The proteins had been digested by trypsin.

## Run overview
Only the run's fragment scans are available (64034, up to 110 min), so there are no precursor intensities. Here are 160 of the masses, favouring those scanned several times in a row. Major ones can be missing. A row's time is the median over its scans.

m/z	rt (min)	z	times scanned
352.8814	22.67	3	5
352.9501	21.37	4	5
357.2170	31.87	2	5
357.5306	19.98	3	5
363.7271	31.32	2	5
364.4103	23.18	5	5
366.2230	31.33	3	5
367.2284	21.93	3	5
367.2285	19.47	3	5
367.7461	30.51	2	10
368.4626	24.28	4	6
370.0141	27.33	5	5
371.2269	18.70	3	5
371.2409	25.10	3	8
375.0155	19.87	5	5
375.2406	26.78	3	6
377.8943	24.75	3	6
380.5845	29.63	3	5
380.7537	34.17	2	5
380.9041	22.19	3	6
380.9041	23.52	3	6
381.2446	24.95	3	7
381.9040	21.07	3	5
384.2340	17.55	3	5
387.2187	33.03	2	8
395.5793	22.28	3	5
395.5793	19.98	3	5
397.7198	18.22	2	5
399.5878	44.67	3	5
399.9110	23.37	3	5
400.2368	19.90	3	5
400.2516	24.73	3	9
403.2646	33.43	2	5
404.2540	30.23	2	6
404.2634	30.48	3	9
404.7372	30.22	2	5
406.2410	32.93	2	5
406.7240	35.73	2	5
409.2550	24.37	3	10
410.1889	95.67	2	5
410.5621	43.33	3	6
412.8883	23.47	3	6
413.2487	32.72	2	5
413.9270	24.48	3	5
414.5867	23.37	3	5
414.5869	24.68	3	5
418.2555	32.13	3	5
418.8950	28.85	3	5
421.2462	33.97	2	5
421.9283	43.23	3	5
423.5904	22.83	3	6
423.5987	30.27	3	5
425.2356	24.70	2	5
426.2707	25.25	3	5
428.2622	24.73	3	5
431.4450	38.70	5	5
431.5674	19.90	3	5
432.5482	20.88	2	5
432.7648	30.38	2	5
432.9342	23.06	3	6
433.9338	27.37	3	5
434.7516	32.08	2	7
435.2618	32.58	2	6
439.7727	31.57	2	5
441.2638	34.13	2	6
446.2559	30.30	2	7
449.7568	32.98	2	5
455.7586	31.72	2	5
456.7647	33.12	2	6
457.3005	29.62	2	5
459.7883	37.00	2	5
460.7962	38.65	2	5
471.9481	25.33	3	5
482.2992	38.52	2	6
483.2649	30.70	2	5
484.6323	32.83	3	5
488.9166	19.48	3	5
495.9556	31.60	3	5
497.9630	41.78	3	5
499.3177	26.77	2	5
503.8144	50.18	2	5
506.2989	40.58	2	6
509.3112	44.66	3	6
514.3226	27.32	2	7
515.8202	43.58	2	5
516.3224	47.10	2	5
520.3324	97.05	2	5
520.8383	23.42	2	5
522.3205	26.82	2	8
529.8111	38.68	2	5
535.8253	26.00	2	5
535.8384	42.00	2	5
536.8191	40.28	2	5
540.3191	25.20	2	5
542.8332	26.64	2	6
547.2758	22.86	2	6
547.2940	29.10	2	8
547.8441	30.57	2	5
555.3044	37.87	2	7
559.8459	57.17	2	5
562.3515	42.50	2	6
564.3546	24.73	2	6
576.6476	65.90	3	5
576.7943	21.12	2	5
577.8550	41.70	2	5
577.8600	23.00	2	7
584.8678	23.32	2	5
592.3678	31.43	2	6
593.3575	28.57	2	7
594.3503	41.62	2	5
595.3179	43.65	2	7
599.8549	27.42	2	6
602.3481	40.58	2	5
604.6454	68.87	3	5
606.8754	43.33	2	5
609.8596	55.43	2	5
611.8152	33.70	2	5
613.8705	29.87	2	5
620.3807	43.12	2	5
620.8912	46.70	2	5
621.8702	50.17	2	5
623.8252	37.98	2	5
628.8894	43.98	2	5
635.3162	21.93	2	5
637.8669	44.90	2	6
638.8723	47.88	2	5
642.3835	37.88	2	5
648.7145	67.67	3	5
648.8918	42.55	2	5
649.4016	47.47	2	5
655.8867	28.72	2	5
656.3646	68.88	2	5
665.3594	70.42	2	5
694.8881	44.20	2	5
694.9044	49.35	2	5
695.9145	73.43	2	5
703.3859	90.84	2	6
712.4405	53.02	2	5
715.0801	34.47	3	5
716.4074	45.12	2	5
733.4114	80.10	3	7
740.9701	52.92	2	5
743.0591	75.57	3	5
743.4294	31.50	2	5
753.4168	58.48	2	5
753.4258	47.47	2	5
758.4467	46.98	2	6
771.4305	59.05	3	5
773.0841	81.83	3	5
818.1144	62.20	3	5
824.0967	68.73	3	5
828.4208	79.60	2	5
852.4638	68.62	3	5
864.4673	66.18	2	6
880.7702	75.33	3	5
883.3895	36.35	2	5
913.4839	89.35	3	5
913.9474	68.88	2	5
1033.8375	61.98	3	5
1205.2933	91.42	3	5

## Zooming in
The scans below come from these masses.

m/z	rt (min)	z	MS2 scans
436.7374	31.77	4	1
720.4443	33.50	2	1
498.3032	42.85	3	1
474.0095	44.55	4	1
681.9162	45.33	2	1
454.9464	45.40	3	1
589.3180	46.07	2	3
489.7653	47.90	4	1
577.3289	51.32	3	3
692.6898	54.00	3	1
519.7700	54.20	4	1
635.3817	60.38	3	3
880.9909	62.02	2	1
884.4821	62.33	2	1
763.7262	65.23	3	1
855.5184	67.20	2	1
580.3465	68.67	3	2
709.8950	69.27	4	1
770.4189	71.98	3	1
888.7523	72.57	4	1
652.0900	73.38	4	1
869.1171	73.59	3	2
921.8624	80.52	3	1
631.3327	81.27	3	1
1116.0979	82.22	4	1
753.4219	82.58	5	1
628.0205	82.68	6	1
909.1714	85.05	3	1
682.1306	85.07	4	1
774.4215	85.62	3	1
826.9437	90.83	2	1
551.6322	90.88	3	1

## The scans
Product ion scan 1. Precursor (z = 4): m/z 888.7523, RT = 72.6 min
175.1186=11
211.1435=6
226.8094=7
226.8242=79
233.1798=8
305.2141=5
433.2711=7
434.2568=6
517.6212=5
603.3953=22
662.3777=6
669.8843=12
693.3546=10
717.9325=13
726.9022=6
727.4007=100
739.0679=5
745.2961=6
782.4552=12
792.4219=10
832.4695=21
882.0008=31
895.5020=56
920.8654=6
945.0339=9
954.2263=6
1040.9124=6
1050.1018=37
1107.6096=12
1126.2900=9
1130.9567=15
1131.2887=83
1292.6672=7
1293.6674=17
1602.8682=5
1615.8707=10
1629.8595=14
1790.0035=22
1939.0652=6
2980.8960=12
What each peak is: 175.1186 = y1, 211.1435 = int(PL), 305.2141 = cleaved tag, 434.2568 = b1, 603.3953 = y8++, 662.3777 = int(NDK(tmtpro)), 669.8843 = b7++, 693.3546 = b3, 717.9325 = y10++, 727.4007 = b8++, 782.4552 = y11++, 792.4219 = b4, 832.4695 = b10++, 882.0008 = b11++, 895.5020 = y13++, 920.8654 = y20+++, 945.0339 = y14++, 1050.1018 = y16++, 1107.6096 = y17++, 1790.0035 = y13
ID: (tmtpro)-Q(deam)MQVGGK(tmtpro)DPLVPEENDK(tmtpro)TTVIALR (65%) / (tmtpro)-QMQ(deam)VGGK(tmtpro)DPLVPEENDK(tmtpro)TTVIALR (20%)

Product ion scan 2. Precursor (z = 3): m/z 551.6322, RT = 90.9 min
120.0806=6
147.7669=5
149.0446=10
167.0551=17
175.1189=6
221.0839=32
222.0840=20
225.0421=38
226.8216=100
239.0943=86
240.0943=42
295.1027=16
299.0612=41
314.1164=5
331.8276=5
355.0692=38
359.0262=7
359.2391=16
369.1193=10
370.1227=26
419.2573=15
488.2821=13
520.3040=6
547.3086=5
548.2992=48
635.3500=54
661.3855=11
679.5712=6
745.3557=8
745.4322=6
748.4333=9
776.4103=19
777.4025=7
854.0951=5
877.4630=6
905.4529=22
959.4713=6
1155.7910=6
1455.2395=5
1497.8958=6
What each peak is: 120.0806 = imm F, 175.1189 = y1, 359.2391 = y3, 419.2573 = b1, 488.2821 = y4, 520.3040 = a2, 548.2992 = b2, 635.3500 = y5, 661.3855 = b3, 748.4333 = y6, 776.4103 = b4, 877.4630 = a5, 905.4529 = b5
ID: (tmtpro)-NELDEIFEALR (99%)

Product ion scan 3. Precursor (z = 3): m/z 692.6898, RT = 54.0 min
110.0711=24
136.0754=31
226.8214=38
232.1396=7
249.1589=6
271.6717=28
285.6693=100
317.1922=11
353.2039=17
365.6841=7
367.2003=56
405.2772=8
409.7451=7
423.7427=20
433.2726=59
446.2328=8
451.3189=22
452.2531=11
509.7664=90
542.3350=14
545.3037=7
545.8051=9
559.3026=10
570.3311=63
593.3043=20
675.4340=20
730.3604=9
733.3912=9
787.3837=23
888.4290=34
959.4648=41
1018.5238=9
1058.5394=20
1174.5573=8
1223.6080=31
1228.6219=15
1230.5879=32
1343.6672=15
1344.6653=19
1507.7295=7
What each peak is: 110.0711 = imm H, 136.0754 = imm Y, 285.6693 = b3++, 317.1922 = y3, 365.6841 = y6++, 367.2003 = b4++, 405.2772 = a2, 423.7427 = b5++, 433.2726 = b2, 446.2328 = y4, 452.2531 = b6++, 509.7664 = b7++, 542.3350 = a3, 559.3026 = b8++, 570.3311 = b3, 593.3043 = y5, 730.3604 = y6, 733.3912 = b4, 787.3837 = y7, 888.4290 = y8, 959.4648 = y9, 1018.5238 = b7, 1058.5394 = y10, 1230.5879 = y12, 1343.6672 = y13, 1344.6653 = y13 13C
ID: (tmtpro)-GAHYLGDVATGHFEAAR (99%)

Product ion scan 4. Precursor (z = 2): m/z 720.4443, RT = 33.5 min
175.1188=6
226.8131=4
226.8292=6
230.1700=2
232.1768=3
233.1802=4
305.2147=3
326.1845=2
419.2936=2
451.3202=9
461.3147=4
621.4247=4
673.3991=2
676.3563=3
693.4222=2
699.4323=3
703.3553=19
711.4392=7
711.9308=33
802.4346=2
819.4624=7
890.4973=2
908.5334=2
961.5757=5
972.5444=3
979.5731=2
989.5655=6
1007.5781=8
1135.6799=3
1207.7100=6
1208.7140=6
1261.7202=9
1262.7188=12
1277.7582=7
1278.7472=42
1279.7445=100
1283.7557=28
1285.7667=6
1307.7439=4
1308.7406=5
What each peak is: 305.2147 = cleaved tag, 451.3202 = y1, 461.3147 = b1, 621.4247 = y3, 673.3991 = b4-NH3, 711.4392 = precursor-H2O++, 711.9308 = precursor-NH3++, 802.4346 = b5-NH3, 819.4624 = b5, 890.4973 = b6, 908.5334 = y6, 961.5757 = a7, 972.5444 = b7-NH3, 979.5731 = y7, 989.5655 = b7
ID: (tmtpro)-RAASEAVK(tmtpro) (99%)

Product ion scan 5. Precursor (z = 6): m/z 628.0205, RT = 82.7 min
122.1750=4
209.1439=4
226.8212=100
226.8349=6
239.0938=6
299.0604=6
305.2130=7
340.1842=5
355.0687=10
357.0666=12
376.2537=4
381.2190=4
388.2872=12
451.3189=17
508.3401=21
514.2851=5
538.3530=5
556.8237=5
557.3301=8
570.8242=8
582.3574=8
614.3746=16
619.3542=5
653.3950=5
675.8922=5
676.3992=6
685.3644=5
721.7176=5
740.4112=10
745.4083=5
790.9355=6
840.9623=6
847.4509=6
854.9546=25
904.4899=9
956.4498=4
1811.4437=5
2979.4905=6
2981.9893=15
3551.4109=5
What each peak is: 305.2130 = cleaved tag, 451.3189 = y1, 514.2851 = b6++, 570.8242 = b7++, 582.3574 = y2, 619.3542 = b8++, 653.3950 = y3, 675.8922 = b9++, 676.3992 = b9++ 13C, 740.4112 = b10++
ID: (tmtpro)-VREHSNLPIEVEAGTVEDVK(tmtpro)EAVAMK(tmtpro) (90%)

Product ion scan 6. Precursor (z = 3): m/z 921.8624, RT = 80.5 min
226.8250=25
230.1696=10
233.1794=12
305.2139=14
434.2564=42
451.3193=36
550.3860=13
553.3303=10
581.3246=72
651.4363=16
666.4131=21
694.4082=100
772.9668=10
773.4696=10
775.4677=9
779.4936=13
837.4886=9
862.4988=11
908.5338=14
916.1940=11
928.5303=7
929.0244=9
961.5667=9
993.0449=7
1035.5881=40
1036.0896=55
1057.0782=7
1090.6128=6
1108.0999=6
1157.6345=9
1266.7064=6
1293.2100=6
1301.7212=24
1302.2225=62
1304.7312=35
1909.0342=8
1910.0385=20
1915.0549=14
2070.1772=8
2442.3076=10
What each peak is: 305.2139 = cleaved tag, 434.2564 = b1, 451.3193 = y1, 550.3860 = y2, 553.3303 = a2, 581.3246 = b2, 651.4363 = y3, 666.4131 = a3, 694.4082 = b3, 772.9668 = y8++, 773.4696 = y8++ 13C, 779.4936 = y4, 837.4886 = y9++, 862.4988 = b5, 908.5338 = y5, 916.1940 = precursor-NH3+++, 928.5303 = b11++, 929.0244 = b11++ 13C, 961.5667 = b6, 993.0449 = b12++, 1035.5881 = y13++, 1036.0896 = y13++ 13C, 1057.0782 = b13++, 1090.6128 = b7, 2070.1772 = y13
ID: (tmtpro)-EFIPAVEEGFK(tmtpro)EQTVK(tmtpro) (99%)

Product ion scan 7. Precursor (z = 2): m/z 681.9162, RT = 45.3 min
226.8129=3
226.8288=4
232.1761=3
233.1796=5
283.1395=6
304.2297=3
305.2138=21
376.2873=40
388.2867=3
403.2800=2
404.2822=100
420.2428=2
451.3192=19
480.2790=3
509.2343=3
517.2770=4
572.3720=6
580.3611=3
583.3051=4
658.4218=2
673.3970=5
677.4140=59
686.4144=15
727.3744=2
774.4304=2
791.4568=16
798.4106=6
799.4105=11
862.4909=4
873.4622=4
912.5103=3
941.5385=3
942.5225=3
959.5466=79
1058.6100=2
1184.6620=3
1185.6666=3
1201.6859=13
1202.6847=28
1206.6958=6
What each peak is: 283.1395 = int(PAN), 305.2138 = cleaved tag, 376.2873 = a1, 404.2822 = b1, 451.3192 = y1, 480.2790 = y6++, 509.2343 = int(PANPE), 572.3720 = b3, 580.3611 = y2, 658.4218 = a4, 673.3970 = precursor-NH3++, 677.4140 = y3, 686.4144 = b4, 774.4304 = y4-NH3, 791.4568 = y4, 862.4909 = y5, 912.5103 = b6, 941.5385 = y6-H2O, 942.5225 = y6-NH3, 959.5466 = y6
ID: (tmtpro)-VPANPEK(tmtpro) (99%)

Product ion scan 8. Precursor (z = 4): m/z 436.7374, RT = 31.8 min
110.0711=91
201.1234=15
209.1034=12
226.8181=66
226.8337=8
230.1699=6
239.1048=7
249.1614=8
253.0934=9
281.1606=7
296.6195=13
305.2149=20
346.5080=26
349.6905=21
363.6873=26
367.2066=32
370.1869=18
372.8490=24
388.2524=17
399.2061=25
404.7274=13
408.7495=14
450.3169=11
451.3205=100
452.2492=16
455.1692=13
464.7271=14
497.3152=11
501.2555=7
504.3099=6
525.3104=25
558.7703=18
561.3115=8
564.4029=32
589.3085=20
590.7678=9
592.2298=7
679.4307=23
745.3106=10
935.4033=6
What each peak is: 110.0711 = imm H, 209.1034 = int(HA), 253.0934 = int(HD), 305.2149 = cleaved tag, 363.6873 = b3++, 399.2061 = b4++, 408.7495 = y4++, 451.3205 = y1, 452.2492 = b1, 455.1692 = int(AMHD), 464.7271 = b5++, 525.3104 = b2-CH4SO, 561.3115 = a2, 564.4029 = y2, 589.3085 = b2, 590.7678 = b7++, 679.4307 = y3
ID: (tmtpro)-M(ox)HHAMHDLK(tmtpro) (99%)

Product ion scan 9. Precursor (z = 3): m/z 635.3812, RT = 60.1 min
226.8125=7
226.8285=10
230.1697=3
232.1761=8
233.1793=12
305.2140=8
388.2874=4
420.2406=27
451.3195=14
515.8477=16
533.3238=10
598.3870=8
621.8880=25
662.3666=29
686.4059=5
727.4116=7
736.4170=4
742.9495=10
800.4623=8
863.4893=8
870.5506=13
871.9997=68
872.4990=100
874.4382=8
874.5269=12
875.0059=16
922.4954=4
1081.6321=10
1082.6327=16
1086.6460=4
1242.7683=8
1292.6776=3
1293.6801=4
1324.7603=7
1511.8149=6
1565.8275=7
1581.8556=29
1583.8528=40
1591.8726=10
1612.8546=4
What each peak is: 305.2140 = cleaved tag, 420.2406 = b1, 451.3195 = y1, 515.8477 = y3++, 533.3238 = b2, 598.3870 = y2, 621.8880 = y5++, 662.3666 = b3, 686.4059 = y6++, 727.4116 = b7++, 742.9495 = y7++, 874.4382 = b5, 1242.7683 = y5
ID: (tmtpro)-DIEPDK(tmtpro)FK(tmtpro) (99%)

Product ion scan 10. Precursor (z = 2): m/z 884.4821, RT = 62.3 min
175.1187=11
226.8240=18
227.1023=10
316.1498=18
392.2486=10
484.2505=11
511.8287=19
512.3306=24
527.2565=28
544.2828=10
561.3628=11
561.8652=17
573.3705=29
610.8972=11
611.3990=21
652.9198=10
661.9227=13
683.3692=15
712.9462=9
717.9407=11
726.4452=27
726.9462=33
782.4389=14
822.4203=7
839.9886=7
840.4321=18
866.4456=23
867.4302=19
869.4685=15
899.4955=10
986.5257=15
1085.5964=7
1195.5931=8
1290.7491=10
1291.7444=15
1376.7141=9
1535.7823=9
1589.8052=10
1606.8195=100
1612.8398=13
What each peak is: 175.1187 = y1, 392.2486 = b1, 573.3705 = y5, 683.3692 = b3, 782.4389 = b4, 869.4685 = b5, 899.4955 = y8, 986.5257 = y9, 1085.5964 = y10, 1195.5931 = b8, 1376.7141 = y12
ID: (tmtpro)-SYQVSPNDVVSIR (99%)

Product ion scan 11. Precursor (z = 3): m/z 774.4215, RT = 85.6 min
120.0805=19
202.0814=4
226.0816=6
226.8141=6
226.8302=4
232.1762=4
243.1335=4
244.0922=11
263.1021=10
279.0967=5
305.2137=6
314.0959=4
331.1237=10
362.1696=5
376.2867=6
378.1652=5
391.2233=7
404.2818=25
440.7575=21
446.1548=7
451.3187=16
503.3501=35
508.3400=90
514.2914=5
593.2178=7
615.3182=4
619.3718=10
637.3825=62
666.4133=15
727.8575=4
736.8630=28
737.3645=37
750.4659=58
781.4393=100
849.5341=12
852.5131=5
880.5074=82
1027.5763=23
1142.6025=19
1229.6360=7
What each peak is: 120.0805 = imm F, 202.0814 = int(SN), 226.0816 = int(NE-H2O), 243.1335 = int(LE), 244.0922 = int(NE), 263.1021 = int(FD), 279.0967 = int(YD), 305.2137 = cleaved tag, 331.1237 = int(SNE), 362.1696 = int(DVF), 376.2867 = a1, 378.1652 = int(VYD), 404.2818 = b1, 451.3187 = y1, 503.3501 = b2, 508.3400 = y2, 619.3718 = y3-H2O, 637.3825 = y3, 666.4133 = b3, 750.4659 = y4, 781.4393 = b4, 849.5341 = y5, 852.5131 = a5, 880.5074 = b5, 1027.5763 = b6, 1142.6025 = b7, 1229.6360 = b8
ID: (tmtpro)-VVYDVFDSNEVLEGK(tmtpro) (99%)

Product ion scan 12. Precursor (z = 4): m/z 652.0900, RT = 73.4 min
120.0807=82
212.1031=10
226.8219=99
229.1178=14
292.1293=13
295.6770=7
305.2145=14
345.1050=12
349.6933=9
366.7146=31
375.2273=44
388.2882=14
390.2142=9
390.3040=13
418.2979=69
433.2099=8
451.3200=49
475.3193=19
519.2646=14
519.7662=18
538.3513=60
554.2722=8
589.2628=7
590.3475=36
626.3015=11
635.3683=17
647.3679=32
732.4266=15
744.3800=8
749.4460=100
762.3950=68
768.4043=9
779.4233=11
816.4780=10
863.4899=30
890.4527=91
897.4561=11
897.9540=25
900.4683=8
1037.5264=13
What each peak is: 120.0807 = imm F, 212.1031 = int(NP), 229.1178 = int(VE), 292.1293 = int(SGF), 305.2145 = cleaved tag, 345.1050 = int(GDGD), 366.7146 = y4-NH3++, 375.2273 = y4++, 390.3040 = a1, 418.2979 = b1, 433.2099 = int(GFVE), 451.3200 = y1, 475.3193 = b2, 538.3513 = y2, 590.3475 = b3, 635.3683 = y3-NH3, 647.3679 = b4, 732.4266 = y4-NH3, 744.3800 = b5-H2O, 749.4460 = y4, 762.3950 = b5, 863.4899 = y5, 890.4527 = b6, 1037.5264 = b7
ID: (tmtpro)-IGDGDQFSSGFVEVNPNSK(tmtpro) (99%)

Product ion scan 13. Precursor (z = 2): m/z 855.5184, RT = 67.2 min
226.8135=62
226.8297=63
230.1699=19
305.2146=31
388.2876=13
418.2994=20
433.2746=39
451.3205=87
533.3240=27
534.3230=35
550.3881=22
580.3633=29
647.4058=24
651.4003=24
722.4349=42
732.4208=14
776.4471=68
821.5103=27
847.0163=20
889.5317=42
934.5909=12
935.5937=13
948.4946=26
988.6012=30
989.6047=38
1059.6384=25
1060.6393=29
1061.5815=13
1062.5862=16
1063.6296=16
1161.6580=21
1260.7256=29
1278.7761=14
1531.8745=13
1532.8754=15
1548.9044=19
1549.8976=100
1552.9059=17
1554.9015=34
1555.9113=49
What each peak is: 305.2146 = cleaved tag, 433.2746 = b1, 451.3205 = y1, 534.3230 = b2, 580.3633 = y2, 647.4058 = b3, 651.4003 = y3, 722.4349 = y4, 776.4471 = b4, 821.5103 = y5, 889.5317 = b5, 934.5909 = y6, 935.5937 = y6 13C, 988.6012 = b6, 1059.6384 = b7, 1060.6393 = b7 13C, 1063.6296 = y7
ID: (tmtpro)-QTLEIVAAEK(tmtpro) (99%)

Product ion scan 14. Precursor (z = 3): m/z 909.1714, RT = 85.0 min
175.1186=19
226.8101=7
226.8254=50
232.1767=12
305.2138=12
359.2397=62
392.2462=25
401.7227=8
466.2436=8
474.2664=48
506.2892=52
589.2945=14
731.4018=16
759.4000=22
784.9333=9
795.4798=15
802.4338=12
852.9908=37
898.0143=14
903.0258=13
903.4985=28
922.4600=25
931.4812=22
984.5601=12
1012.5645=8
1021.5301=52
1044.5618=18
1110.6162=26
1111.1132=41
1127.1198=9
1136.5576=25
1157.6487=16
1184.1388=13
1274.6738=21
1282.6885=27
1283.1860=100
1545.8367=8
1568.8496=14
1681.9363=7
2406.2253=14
What each peak is: 175.1186 = y1, 305.2138 = cleaved tag, 359.2397 = y3, 392.2462 = b1, 474.2664 = y4, 506.2892 = b2, 589.2945 = y5, 731.4018 = b4, 759.4000 = y7, 784.9333 = y11++, 795.4798 = b9++, 802.4338 = b5, 852.9908 = b10++, 898.0143 = y13++, 903.4985 = precursor-NH3+++, 922.4600 = y8, 931.4812 = b6, 1012.5645 = b13++, 1021.5301 = y9, 1044.5618 = b7, 1110.6162 = y17++, 1111.1132 = y17++ 13C, 1136.5576 = y10, 1157.6487 = b8, 1184.1388 = b16++, 1568.8496 = y11, 1681.9363 = y12
ID: (tmtpro)-SNPQAELIK(tmtpro)DVYGIDDALR (99%)

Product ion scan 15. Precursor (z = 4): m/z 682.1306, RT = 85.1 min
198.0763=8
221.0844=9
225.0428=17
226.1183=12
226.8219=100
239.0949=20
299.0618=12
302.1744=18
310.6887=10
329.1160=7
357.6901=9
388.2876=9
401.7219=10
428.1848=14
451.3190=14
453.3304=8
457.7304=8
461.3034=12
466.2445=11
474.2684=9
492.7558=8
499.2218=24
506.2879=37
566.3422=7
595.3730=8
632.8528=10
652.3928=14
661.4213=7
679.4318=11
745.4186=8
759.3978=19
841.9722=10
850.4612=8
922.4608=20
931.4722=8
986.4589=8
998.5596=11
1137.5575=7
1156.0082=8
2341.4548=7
The same neutral mass as scan 14, in a different charge state and at about the same time. Recurring here: that scan's b2, b6, y4, y7 and y8.
What each peak is: 474.2684 = y4, 506.2879 = b2, 759.3978 = y7, 922.4608 = y8, 931.4722 = b6
ID: (tmtpro)-SNPQAELIK(tmtpro)DVYGIDDALR (90%)

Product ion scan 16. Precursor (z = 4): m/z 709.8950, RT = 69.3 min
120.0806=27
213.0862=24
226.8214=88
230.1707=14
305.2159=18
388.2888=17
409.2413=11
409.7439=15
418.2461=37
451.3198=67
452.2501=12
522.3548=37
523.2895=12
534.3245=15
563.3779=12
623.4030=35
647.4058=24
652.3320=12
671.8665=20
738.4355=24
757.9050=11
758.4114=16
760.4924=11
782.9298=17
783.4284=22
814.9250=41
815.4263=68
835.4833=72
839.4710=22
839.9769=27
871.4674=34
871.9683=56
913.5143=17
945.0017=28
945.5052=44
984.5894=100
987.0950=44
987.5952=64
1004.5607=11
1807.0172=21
What each peak is: 120.0806 = imm F, 305.2159 = cleaved tag, 409.2413 = y5-H2O++, 418.2461 = y5++, 451.3198 = y1, 452.2501 = b1, 522.3548 = y2, 523.2895 = b2, 623.4030 = y3, 652.3320 = b3, 671.8665 = b6++, 738.4355 = y4, 757.9050 = b8++, 758.4114 = b8++ 13C, 814.9250 = b10++, 815.4263 = b10++ 13C, 835.4833 = y5, 871.4674 = b11++, 871.9683 = b11++ 13C, 945.0017 = b12++, 945.5052 = b12++ 13C
ID: (tmtpro)-M(ox)AEEEK(tmtpro)TAGGLFIPDTAK(tmtpro) (99%)
Likely also present: (tmtpro)-GTAILEDELK(tmtpro)K(tmtpro) [z=3] - 534.3245 = b3, 647.4058 = b4, 760.4924 = b5, 1004.5607 = b7

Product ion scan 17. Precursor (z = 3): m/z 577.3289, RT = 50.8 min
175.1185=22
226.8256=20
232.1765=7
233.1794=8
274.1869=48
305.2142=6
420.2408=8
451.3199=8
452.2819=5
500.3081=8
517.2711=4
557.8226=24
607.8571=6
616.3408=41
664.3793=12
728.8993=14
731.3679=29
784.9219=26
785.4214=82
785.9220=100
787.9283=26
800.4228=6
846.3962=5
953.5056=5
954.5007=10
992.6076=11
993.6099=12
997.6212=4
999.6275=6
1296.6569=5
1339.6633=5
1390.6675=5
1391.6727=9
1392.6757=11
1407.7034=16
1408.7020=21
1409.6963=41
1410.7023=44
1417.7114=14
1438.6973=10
What each peak is: 175.1185 = y1, 274.1869 = y2, 305.2142 = cleaved tag, 452.2819 = b1, 500.3081 = b3++, 517.2711 = y4, 557.8226 = b4++, 616.3408 = y5, 664.3793 = b6++, 728.8993 = b7++, 731.3679 = y6, 846.3962 = y7
ID: (tmtpro)-FK(tmtpro)DDVNEVR (99%)

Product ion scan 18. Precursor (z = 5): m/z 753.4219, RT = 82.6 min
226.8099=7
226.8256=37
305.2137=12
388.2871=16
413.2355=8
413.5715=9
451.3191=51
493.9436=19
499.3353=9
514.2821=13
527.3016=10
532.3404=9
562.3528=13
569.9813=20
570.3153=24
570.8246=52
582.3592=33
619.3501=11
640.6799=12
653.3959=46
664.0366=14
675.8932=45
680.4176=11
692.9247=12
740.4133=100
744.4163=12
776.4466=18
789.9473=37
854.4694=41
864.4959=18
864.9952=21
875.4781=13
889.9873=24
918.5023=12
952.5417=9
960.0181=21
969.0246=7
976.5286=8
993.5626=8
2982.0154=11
The same neutral mass as scan 5, at another charge and at about the same time. Recurring here: scan 5's b6++, b7++, b8++, b9++, b10++, y1, y2 and y3.
What each peak is: 305.2137 = cleaved tag, 413.2355 = b8+++, 413.5715 = b8+++ 13C, 451.3191 = y1, 493.9436 = b10+++, 514.2821 = b6++, 562.3528 = int(K(tmtpro)E), 569.9813 = b12+++, 570.3153 = b12+++ 13C, 570.8246 = b7++, 582.3592 = y2, 619.3501 = b8++, 653.3959 = y3, 675.8932 = b9++, 692.9247 = y7++, 740.4133 = b10++, 776.4466 = int(EDVK(tmtpro)), 789.9473 = b11++, 854.4694 = b12++, 864.4959 = y10++, 864.9952 = y10++ 13C, 889.9873 = b13++, 918.5023 = b14++, 952.5417 = y6, 960.0181 = b15-H2O++, 969.0246 = b15++
ID: (tmtpro)-VREHSNLPIEVEAGTVEDVK(tmtpro)EAVAMK(tmtpro) (99%)

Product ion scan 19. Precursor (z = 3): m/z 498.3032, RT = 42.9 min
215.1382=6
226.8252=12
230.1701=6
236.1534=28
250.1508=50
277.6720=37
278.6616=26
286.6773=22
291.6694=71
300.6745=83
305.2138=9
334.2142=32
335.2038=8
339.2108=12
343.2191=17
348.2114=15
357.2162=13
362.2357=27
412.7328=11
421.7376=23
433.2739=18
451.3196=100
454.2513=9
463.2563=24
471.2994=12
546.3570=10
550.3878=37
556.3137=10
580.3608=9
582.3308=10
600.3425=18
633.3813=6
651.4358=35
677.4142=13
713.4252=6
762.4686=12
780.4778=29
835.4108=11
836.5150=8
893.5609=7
What each peak is: 215.1382 = int(TL), 250.1508 = b2++, 291.6694 = b3-H2O++, 300.6745 = b3++, 305.2138 = cleaved tag, 348.2114 = b4-H2O++, 357.2162 = b4++, 362.2357 = b1, 412.7328 = b5-H2O++, 421.7376 = b5++, 451.3196 = y1, 463.2563 = b6-H2O++, 471.2994 = a2, 550.3878 = y2, 582.3308 = b3-H2O, 600.3425 = b3, 651.4358 = y3, 713.4252 = b4, 762.4686 = y4-H2O, 780.4778 = y4, 893.5609 = y5
ID: (tmtpro)-GHTLETVK(tmtpro) (99%)

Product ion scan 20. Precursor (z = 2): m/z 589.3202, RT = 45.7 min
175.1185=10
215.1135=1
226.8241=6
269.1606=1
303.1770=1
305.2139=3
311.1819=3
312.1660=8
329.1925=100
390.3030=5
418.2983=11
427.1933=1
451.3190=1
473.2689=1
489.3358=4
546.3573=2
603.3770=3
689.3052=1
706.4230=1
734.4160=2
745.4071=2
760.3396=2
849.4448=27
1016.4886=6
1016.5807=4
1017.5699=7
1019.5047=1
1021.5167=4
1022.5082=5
What each peak is: 175.1185 = y1, 215.1135 = y2-NH3, 305.2139 = cleaved tag, 311.1819 = y3-H2O, 312.1660 = y3-NH3, 329.1925 = y3, 390.3030 = a1, 418.2983 = b1, 427.1933 = y4-NH3, 489.3358 = b2, 546.3573 = b3, 603.3770 = b4, 689.3052 = y7, 706.4230 = a5, 734.4160 = b5, 760.3396 = y8, 849.4448 = b6
ID: (tmtpro)-IAGGMDPGR (99%)

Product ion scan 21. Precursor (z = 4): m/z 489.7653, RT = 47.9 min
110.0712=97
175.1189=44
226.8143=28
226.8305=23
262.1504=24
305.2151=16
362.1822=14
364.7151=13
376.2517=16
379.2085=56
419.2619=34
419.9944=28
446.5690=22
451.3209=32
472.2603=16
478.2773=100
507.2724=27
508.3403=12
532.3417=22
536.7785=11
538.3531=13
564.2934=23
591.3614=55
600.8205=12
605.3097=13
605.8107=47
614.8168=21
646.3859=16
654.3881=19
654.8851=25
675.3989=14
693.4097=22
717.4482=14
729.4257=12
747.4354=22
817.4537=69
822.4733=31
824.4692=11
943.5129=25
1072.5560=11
What each peak is: 110.0712 = imm H, 175.1189 = y1, 305.2151 = cleaved tag, 362.1822 = y3-NH3, 364.7151 = y6++, 379.2085 = y3, 419.2619 = b1, 472.2603 = y9++, 478.2773 = y4, 507.2724 = b6++, 532.3417 = b2, 536.7785 = y10++, 564.2934 = b8++, 591.3614 = y5, 605.3097 = y11++, 605.8107 = b9-H2O++, 614.8168 = b9++, 646.3859 = b3, 729.4257 = b4-H2O, 747.4354 = b4, 943.5129 = y9, 1072.5560 = y10
ID: (tmtpro)-NINTHEGGTHLVGFR (99%)

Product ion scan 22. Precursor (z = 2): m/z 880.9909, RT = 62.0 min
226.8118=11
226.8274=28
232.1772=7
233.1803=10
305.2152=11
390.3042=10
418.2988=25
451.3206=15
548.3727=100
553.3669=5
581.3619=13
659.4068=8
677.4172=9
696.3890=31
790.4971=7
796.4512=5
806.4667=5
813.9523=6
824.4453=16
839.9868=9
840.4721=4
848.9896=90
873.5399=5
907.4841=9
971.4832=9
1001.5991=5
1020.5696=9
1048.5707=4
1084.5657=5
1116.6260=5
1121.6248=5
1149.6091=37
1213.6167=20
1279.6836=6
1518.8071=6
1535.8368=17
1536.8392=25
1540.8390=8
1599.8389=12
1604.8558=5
What each peak is: 305.2152 = cleaved tag, 390.3042 = a1, 418.2988 = b1, 451.3206 = y1, 548.3727 = y2, 553.3669 = a2, 581.3619 = b2, 659.4068 = y3-H2O, 677.4172 = y3, 696.3890 = b3, 790.4971 = y4, 796.4512 = a4, 824.4453 = b4, 848.9896 = precursor-CH4SO++, 873.5399 = y5-CH4SO, 907.4841 = b5-CH4SO, 971.4832 = b5, 1001.5991 = y6-CH4SO, 1020.5696 = b6-CH4SO, 1048.5707 = y6-NH3, 1084.5657 = b6, 1116.6260 = y7-CH4SO, 1149.6091 = b7-CH4SO, 1213.6167 = b7, 1279.6836 = y8-CH4SO
ID: (tmtpro)-LYDQM(ox)LEPK(tmtpro) (99%)

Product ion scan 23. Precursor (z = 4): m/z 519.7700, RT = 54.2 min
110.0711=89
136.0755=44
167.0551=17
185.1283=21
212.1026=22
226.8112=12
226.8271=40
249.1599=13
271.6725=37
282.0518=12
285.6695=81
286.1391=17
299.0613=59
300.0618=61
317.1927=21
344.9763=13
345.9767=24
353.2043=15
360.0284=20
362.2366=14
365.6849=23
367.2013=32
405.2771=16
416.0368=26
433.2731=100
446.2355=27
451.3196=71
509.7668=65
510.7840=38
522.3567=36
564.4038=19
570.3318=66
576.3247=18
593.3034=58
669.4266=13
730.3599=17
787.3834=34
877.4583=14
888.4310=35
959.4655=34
The same neutral mass as scan 3, at another charge and at about the same time. Shared peaks include scan 3's y3, y4, y5, y6, y6++, y7, y8 and y9.
What each peak is: 110.0711 = imm H, 136.0755 = imm Y, 285.6695 = b3++, 286.1391 = int(LGD), 317.1927 = y3, 362.2366 = b1, 365.6849 = y6++, 367.2013 = b4++, 405.2771 = a2, 433.2731 = b2, 446.2355 = y4, 509.7668 = b7++, 570.3318 = b3, 593.3034 = y5, 730.3599 = y6, 787.3834 = y7, 888.4310 = y8, 959.4655 = y9
ID: (tmtpro)-GAHYLGDVATGHFEAAR (99%)

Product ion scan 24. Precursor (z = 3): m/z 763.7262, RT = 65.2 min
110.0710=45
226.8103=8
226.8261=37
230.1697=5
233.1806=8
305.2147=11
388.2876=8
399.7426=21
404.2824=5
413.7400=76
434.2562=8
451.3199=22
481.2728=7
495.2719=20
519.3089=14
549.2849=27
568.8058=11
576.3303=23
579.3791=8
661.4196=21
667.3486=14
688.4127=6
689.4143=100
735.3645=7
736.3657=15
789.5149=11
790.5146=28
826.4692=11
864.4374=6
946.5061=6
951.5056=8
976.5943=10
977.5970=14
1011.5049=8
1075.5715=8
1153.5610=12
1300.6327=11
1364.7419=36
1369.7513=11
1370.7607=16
What each peak is: 110.0710 = imm H, 305.2147 = cleaved tag, 404.2824 = b1, 413.7400 = b5++, 495.2719 = b6++, 519.3089 = b2, 568.8058 = b7++, 576.3303 = b3, 661.4196 = a4, 689.4143 = b4, 826.4692 = b5, 951.5056 = y6, 1153.5610 = y8, 1300.6327 = y9
ID: (tmtpro)-VDGLHYFSDNK(tmtpro)DVDG (99%)

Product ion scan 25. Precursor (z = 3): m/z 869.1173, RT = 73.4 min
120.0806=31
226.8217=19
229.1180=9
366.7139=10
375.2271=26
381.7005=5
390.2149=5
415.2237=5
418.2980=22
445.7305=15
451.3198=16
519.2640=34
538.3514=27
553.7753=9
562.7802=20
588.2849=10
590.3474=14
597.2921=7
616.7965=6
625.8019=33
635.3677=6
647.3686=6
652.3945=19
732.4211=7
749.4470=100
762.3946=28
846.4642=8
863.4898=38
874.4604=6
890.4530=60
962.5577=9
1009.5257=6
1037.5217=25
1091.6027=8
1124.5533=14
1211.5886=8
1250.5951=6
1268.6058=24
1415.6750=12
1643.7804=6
The same neutral mass as scan 12, in a different charge state and at about the same time. Shared peaks include scan 12's b5, b6, b7, y1, y2, y4, y4++ and y5.
What each peak is: 120.0806 = imm F, 229.1180 = int(VE), 366.7139 = y4-NH3++, 375.2271 = y4++, 418.2980 = b1, 451.3198 = y1, 538.3514 = y2, 590.3474 = b3, 635.3677 = y3-NH3, 647.3686 = b4, 652.3945 = y3, 732.4211 = y4-NH3, 749.4470 = y4, 762.3946 = b5, 846.4642 = y5-NH3, 863.4898 = y5, 890.4530 = b6, 962.5577 = y6, 1009.5257 = a7, 1037.5217 = b7, 1091.6027 = y7, 1124.5533 = b8, 1211.5886 = b9, 1250.5951 = b10-H2O, 1268.6058 = b10, 1415.6750 = b11, 1643.7804 = b13
ID: (tmtpro)-IGDGDQFSSGFVEVNPNSK(tmtpro) (99%)

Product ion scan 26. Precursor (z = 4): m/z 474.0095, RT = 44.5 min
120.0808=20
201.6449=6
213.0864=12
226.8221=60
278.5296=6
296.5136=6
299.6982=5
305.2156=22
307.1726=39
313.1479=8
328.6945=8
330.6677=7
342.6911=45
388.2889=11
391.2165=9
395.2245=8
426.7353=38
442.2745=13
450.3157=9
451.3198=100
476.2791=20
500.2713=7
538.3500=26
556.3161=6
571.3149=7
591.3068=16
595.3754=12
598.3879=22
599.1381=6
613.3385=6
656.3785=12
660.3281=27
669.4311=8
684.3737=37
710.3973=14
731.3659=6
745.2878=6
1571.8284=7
What each peak is: 120.0808 = imm F, 213.0864 = int(PD), 305.2156 = cleaved tag, 307.1726 = b3++, 342.6911 = b4++, 391.2165 = b5++, 395.2245 = y5-H2O++, 426.7353 = b6++, 442.2745 = b1, 451.3198 = y1, 500.2713 = b7++, 538.3500 = y2, 556.3161 = b2, 595.3754 = y3, 613.3385 = b3, 656.3785 = a4, 684.3737 = b4, 710.3973 = y4
ID: (tmtpro)-HNGAPAFSPDGSK(tmtpro) (99%)

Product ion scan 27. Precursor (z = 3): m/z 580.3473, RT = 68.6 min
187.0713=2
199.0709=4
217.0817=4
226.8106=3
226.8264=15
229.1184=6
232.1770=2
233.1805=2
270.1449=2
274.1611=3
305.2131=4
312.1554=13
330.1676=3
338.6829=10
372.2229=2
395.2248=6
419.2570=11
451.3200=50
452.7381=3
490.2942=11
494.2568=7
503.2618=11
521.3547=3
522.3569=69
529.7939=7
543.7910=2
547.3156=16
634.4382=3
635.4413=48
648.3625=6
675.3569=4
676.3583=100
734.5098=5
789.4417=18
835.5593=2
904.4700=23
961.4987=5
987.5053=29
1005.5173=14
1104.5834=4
What each peak is: 187.0713 = int(GE), 199.0709 = int(DT-H2O), 217.0817 = int(DT), 229.1184 = int(LD), 305.2131 = cleaved tag, 312.1554 = int(LDT-H2O), 330.1676 = int(LDT), 419.2570 = b1, 451.3200 = y1, 490.2942 = b2, 522.3569 = y2, 547.3156 = b3, 635.4413 = y3, 648.3625 = a4, 676.3583 = b4, 734.5098 = y4, 789.4417 = b5, 835.5593 = y5, 904.4700 = b6, 987.5053 = b7-H2O, 1005.5173 = b7, 1104.5834 = b8
ID: (tmtpro)-NAGELDTVLAK(tmtpro) (99%)

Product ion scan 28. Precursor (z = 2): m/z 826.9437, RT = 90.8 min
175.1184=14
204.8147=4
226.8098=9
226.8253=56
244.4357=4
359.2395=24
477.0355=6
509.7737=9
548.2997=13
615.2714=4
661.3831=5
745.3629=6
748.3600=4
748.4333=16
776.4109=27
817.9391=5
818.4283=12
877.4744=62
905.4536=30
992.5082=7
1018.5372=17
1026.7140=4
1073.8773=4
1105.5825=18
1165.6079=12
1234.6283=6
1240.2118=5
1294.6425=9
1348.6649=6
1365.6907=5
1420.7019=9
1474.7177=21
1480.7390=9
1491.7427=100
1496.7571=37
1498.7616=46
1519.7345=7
The same neutral mass as scan 2, at another charge and at about the same time. Shared peaks include that scan's b2, b3, b4, b5, y1, y3 and y6.
What each peak is: 175.1184 = y1, 359.2395 = y3, 548.2997 = b2, 661.3831 = b3, 748.4333 = y6, 776.4109 = b4, 817.9391 = precursor-H2O++, 818.4283 = precursor-NH3++, 877.4744 = y7, 905.4536 = b5, 992.5082 = y8, 1018.5372 = b6, 1105.5825 = y9, 1165.6079 = b7, 1234.6283 = y10, 1294.6425 = b8, 1348.6649 = b9-NH3, 1365.6907 = b9
ID: (tmtpro)-NELDEIFEALR (99%)

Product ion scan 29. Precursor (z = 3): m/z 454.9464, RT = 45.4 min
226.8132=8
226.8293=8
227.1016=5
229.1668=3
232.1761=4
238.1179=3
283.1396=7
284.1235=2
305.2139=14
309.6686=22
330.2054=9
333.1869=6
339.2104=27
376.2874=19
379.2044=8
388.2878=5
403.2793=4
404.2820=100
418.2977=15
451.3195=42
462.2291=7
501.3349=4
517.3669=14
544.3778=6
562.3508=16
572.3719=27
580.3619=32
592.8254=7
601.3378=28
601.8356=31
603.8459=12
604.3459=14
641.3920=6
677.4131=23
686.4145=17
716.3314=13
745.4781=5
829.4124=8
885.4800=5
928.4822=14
The same neutral mass as scan 7, at another charge and at about the same time. Shared peaks include that scan's b1, b3, b4, y1, y2 and y3.
What each peak is: 227.1016 = int(PE), 283.1396 = int(PAN), 305.2139 = cleaved tag, 330.2054 = y3-H2O++, 339.2104 = y3++, 376.2874 = a1, 404.2820 = b1, 451.3195 = y1, 501.3349 = b2, 544.3778 = a3, 562.3508 = y2-H2O, 572.3719 = b3, 580.3619 = y2, 677.4131 = y3, 686.4145 = b4
ID: (tmtpro)-VPANPEK(tmtpro) (99%)

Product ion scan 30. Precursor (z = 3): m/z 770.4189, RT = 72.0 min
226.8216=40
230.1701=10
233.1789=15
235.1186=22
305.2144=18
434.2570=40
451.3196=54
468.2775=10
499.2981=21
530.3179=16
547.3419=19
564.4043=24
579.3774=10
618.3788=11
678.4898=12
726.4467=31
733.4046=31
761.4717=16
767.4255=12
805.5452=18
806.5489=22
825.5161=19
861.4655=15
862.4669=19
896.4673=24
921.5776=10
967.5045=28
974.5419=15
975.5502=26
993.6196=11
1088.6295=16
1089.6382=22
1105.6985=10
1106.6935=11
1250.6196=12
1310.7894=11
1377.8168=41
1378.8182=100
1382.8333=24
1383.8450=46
What each peak is: 305.2144 = cleaved tag, 451.3196 = y1, 530.3179 = y6++, 579.3774 = y2, 726.4467 = y3, 767.4255 = b4, 825.5161 = y4, 896.4673 = b5, 967.5045 = b6, 1250.6196 = b9
ID: (tmtpro)-DISFEAPN(deam)APHVFQK(tmtpro) (95%)

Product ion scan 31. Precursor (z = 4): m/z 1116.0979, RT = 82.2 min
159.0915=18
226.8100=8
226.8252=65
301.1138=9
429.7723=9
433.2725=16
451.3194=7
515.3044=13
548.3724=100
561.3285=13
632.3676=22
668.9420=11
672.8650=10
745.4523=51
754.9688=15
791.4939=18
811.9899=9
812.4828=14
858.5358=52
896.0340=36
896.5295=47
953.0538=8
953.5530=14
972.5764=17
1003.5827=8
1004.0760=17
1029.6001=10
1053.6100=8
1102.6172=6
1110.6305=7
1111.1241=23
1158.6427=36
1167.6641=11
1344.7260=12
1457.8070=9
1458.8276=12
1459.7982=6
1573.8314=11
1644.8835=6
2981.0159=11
What each peak is: 159.0915 = imm W, 301.1138 = int(NGE), 433.2725 = b1, 451.3194 = y1, 548.3724 = y2, 561.3285 = b2, 632.3676 = b3, 668.9420 = y7++, 745.4523 = b4, 754.9688 = y9++, 791.4939 = y5, 811.9899 = y10++, 858.5358 = b5, 896.0340 = y12++, 896.5295 = y12++ 13C, 953.0538 = y13++, 953.5530 = y13++ 13C, 972.5764 = b6, 1003.5827 = y14++, 1004.0760 = y14++ 13C, 1029.6001 = b7, 1110.6305 = y16++, 1158.6427 = b8, 1344.7260 = b9, 1457.8070 = b10
ID: (tmtpro)-QQALINGEWLDANNGEAIDVTNPANGDK(tmtpro)LGSVPK(tmtpro) (99%)

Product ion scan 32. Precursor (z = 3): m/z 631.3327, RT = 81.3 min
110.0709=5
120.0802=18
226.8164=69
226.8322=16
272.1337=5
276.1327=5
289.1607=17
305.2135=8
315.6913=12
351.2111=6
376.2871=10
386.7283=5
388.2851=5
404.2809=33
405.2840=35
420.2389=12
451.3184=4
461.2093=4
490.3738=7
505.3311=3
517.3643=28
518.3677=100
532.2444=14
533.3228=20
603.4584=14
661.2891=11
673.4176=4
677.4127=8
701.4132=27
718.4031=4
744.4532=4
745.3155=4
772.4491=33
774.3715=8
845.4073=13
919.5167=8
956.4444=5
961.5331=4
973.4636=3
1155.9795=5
What each peak is: 120.0802 = imm F, 272.1337 = y2-NH3, 289.1607 = y2, 305.2135 = cleaved tag, 420.2389 = b1, 461.2093 = y4, 505.3311 = a2, 532.2444 = y5, 533.3228 = b2, 661.2891 = y6, 673.4176 = a4, 701.4132 = b4, 744.4532 = a5, 772.4491 = b5, 774.3715 = y7, 845.4073 = y8, 919.5167 = b6, 956.4444 = y9-NH3, 973.4636 = y9
ID: (tmtpro)-DLPAAFQALEAGDNR (99%)

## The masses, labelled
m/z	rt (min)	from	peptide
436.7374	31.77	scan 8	(tmtpro)-M(ox)HHAMHDLK(tmtpro)
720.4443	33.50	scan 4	(tmtpro)-RAASEAVK(tmtpro)
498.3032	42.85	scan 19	(tmtpro)-GHTLETVK(tmtpro)
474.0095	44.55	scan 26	(tmtpro)-HNGAPAFSPDGSK(tmtpro)
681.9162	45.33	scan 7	(tmtpro)-VPANPEK(tmtpro)
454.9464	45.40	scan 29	(tmtpro)-VPANPEK(tmtpro)
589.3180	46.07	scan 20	(tmtpro)-IAGGMDPGR
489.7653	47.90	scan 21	(tmtpro)-NINTHEGGTHLVGFR
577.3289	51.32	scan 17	(tmtpro)-FK(tmtpro)DDVNEVR
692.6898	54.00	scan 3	(tmtpro)-GAHYLGDVATGHFEAAR
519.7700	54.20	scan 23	(tmtpro)-GAHYLGDVATGHFEAAR
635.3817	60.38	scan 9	(tmtpro)-DIEPDK(tmtpro)FK(tmtpro)
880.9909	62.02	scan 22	(tmtpro)-LYDQM(ox)LEPK(tmtpro)
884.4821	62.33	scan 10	(tmtpro)-SYQVSPNDVVSIR
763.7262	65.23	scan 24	(tmtpro)-VDGLHYFSDNK(tmtpro)DVDG
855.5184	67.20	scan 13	(tmtpro)-QTLEIVAAEK(tmtpro)
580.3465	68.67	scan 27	(tmtpro)-NAGELDTVLAK(tmtpro)
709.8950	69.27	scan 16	(tmtpro)-M(ox)AEEEK(tmtpro)TAGGLFIPDTAK(tmtpro)
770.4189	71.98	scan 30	(tmtpro)-DISFEAPN(deam)APHVFQK(tmtpro)
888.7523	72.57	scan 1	(tmtpro)-Q(deam)MQVGGK(tmtpro)DPLVPEENDK(tmtpro)TTVIALR (site uncertain)
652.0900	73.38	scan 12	(tmtpro)-IGDGDQFSSGFVEVNPNSK(tmtpro)
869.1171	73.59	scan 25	(tmtpro)-IGDGDQFSSGFVEVNPNSK(tmtpro)
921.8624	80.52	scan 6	(tmtpro)-EFIPAVEEGFK(tmtpro)EQTVK(tmtpro)
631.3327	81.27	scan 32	(tmtpro)-DLPAAFQALEAGDNR
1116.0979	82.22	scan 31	(tmtpro)-QQALINGEWLDANNGEAIDVTNPANGDK(tmtpro)LGSVPK(tmtpro)
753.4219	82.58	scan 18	(tmtpro)-VREHSNLPIEVEAGTVEDVK(tmtpro)EAVAMK(tmtpro)
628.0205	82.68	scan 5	(tmtpro)-VREHSNLPIEVEAGTVEDVK(tmtpro)EAVAMK(tmtpro)
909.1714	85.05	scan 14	(tmtpro)-SNPQAELIK(tmtpro)DVYGIDDALR
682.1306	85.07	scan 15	(tmtpro)-SNPQAELIK(tmtpro)DVYGIDDALR
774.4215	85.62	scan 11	(tmtpro)-VVYDVFDSNEVLEGK(tmtpro)
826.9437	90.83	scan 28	(tmtpro)-NELDEIFEALR
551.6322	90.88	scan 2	(tmtpro)-NELDEIFEALR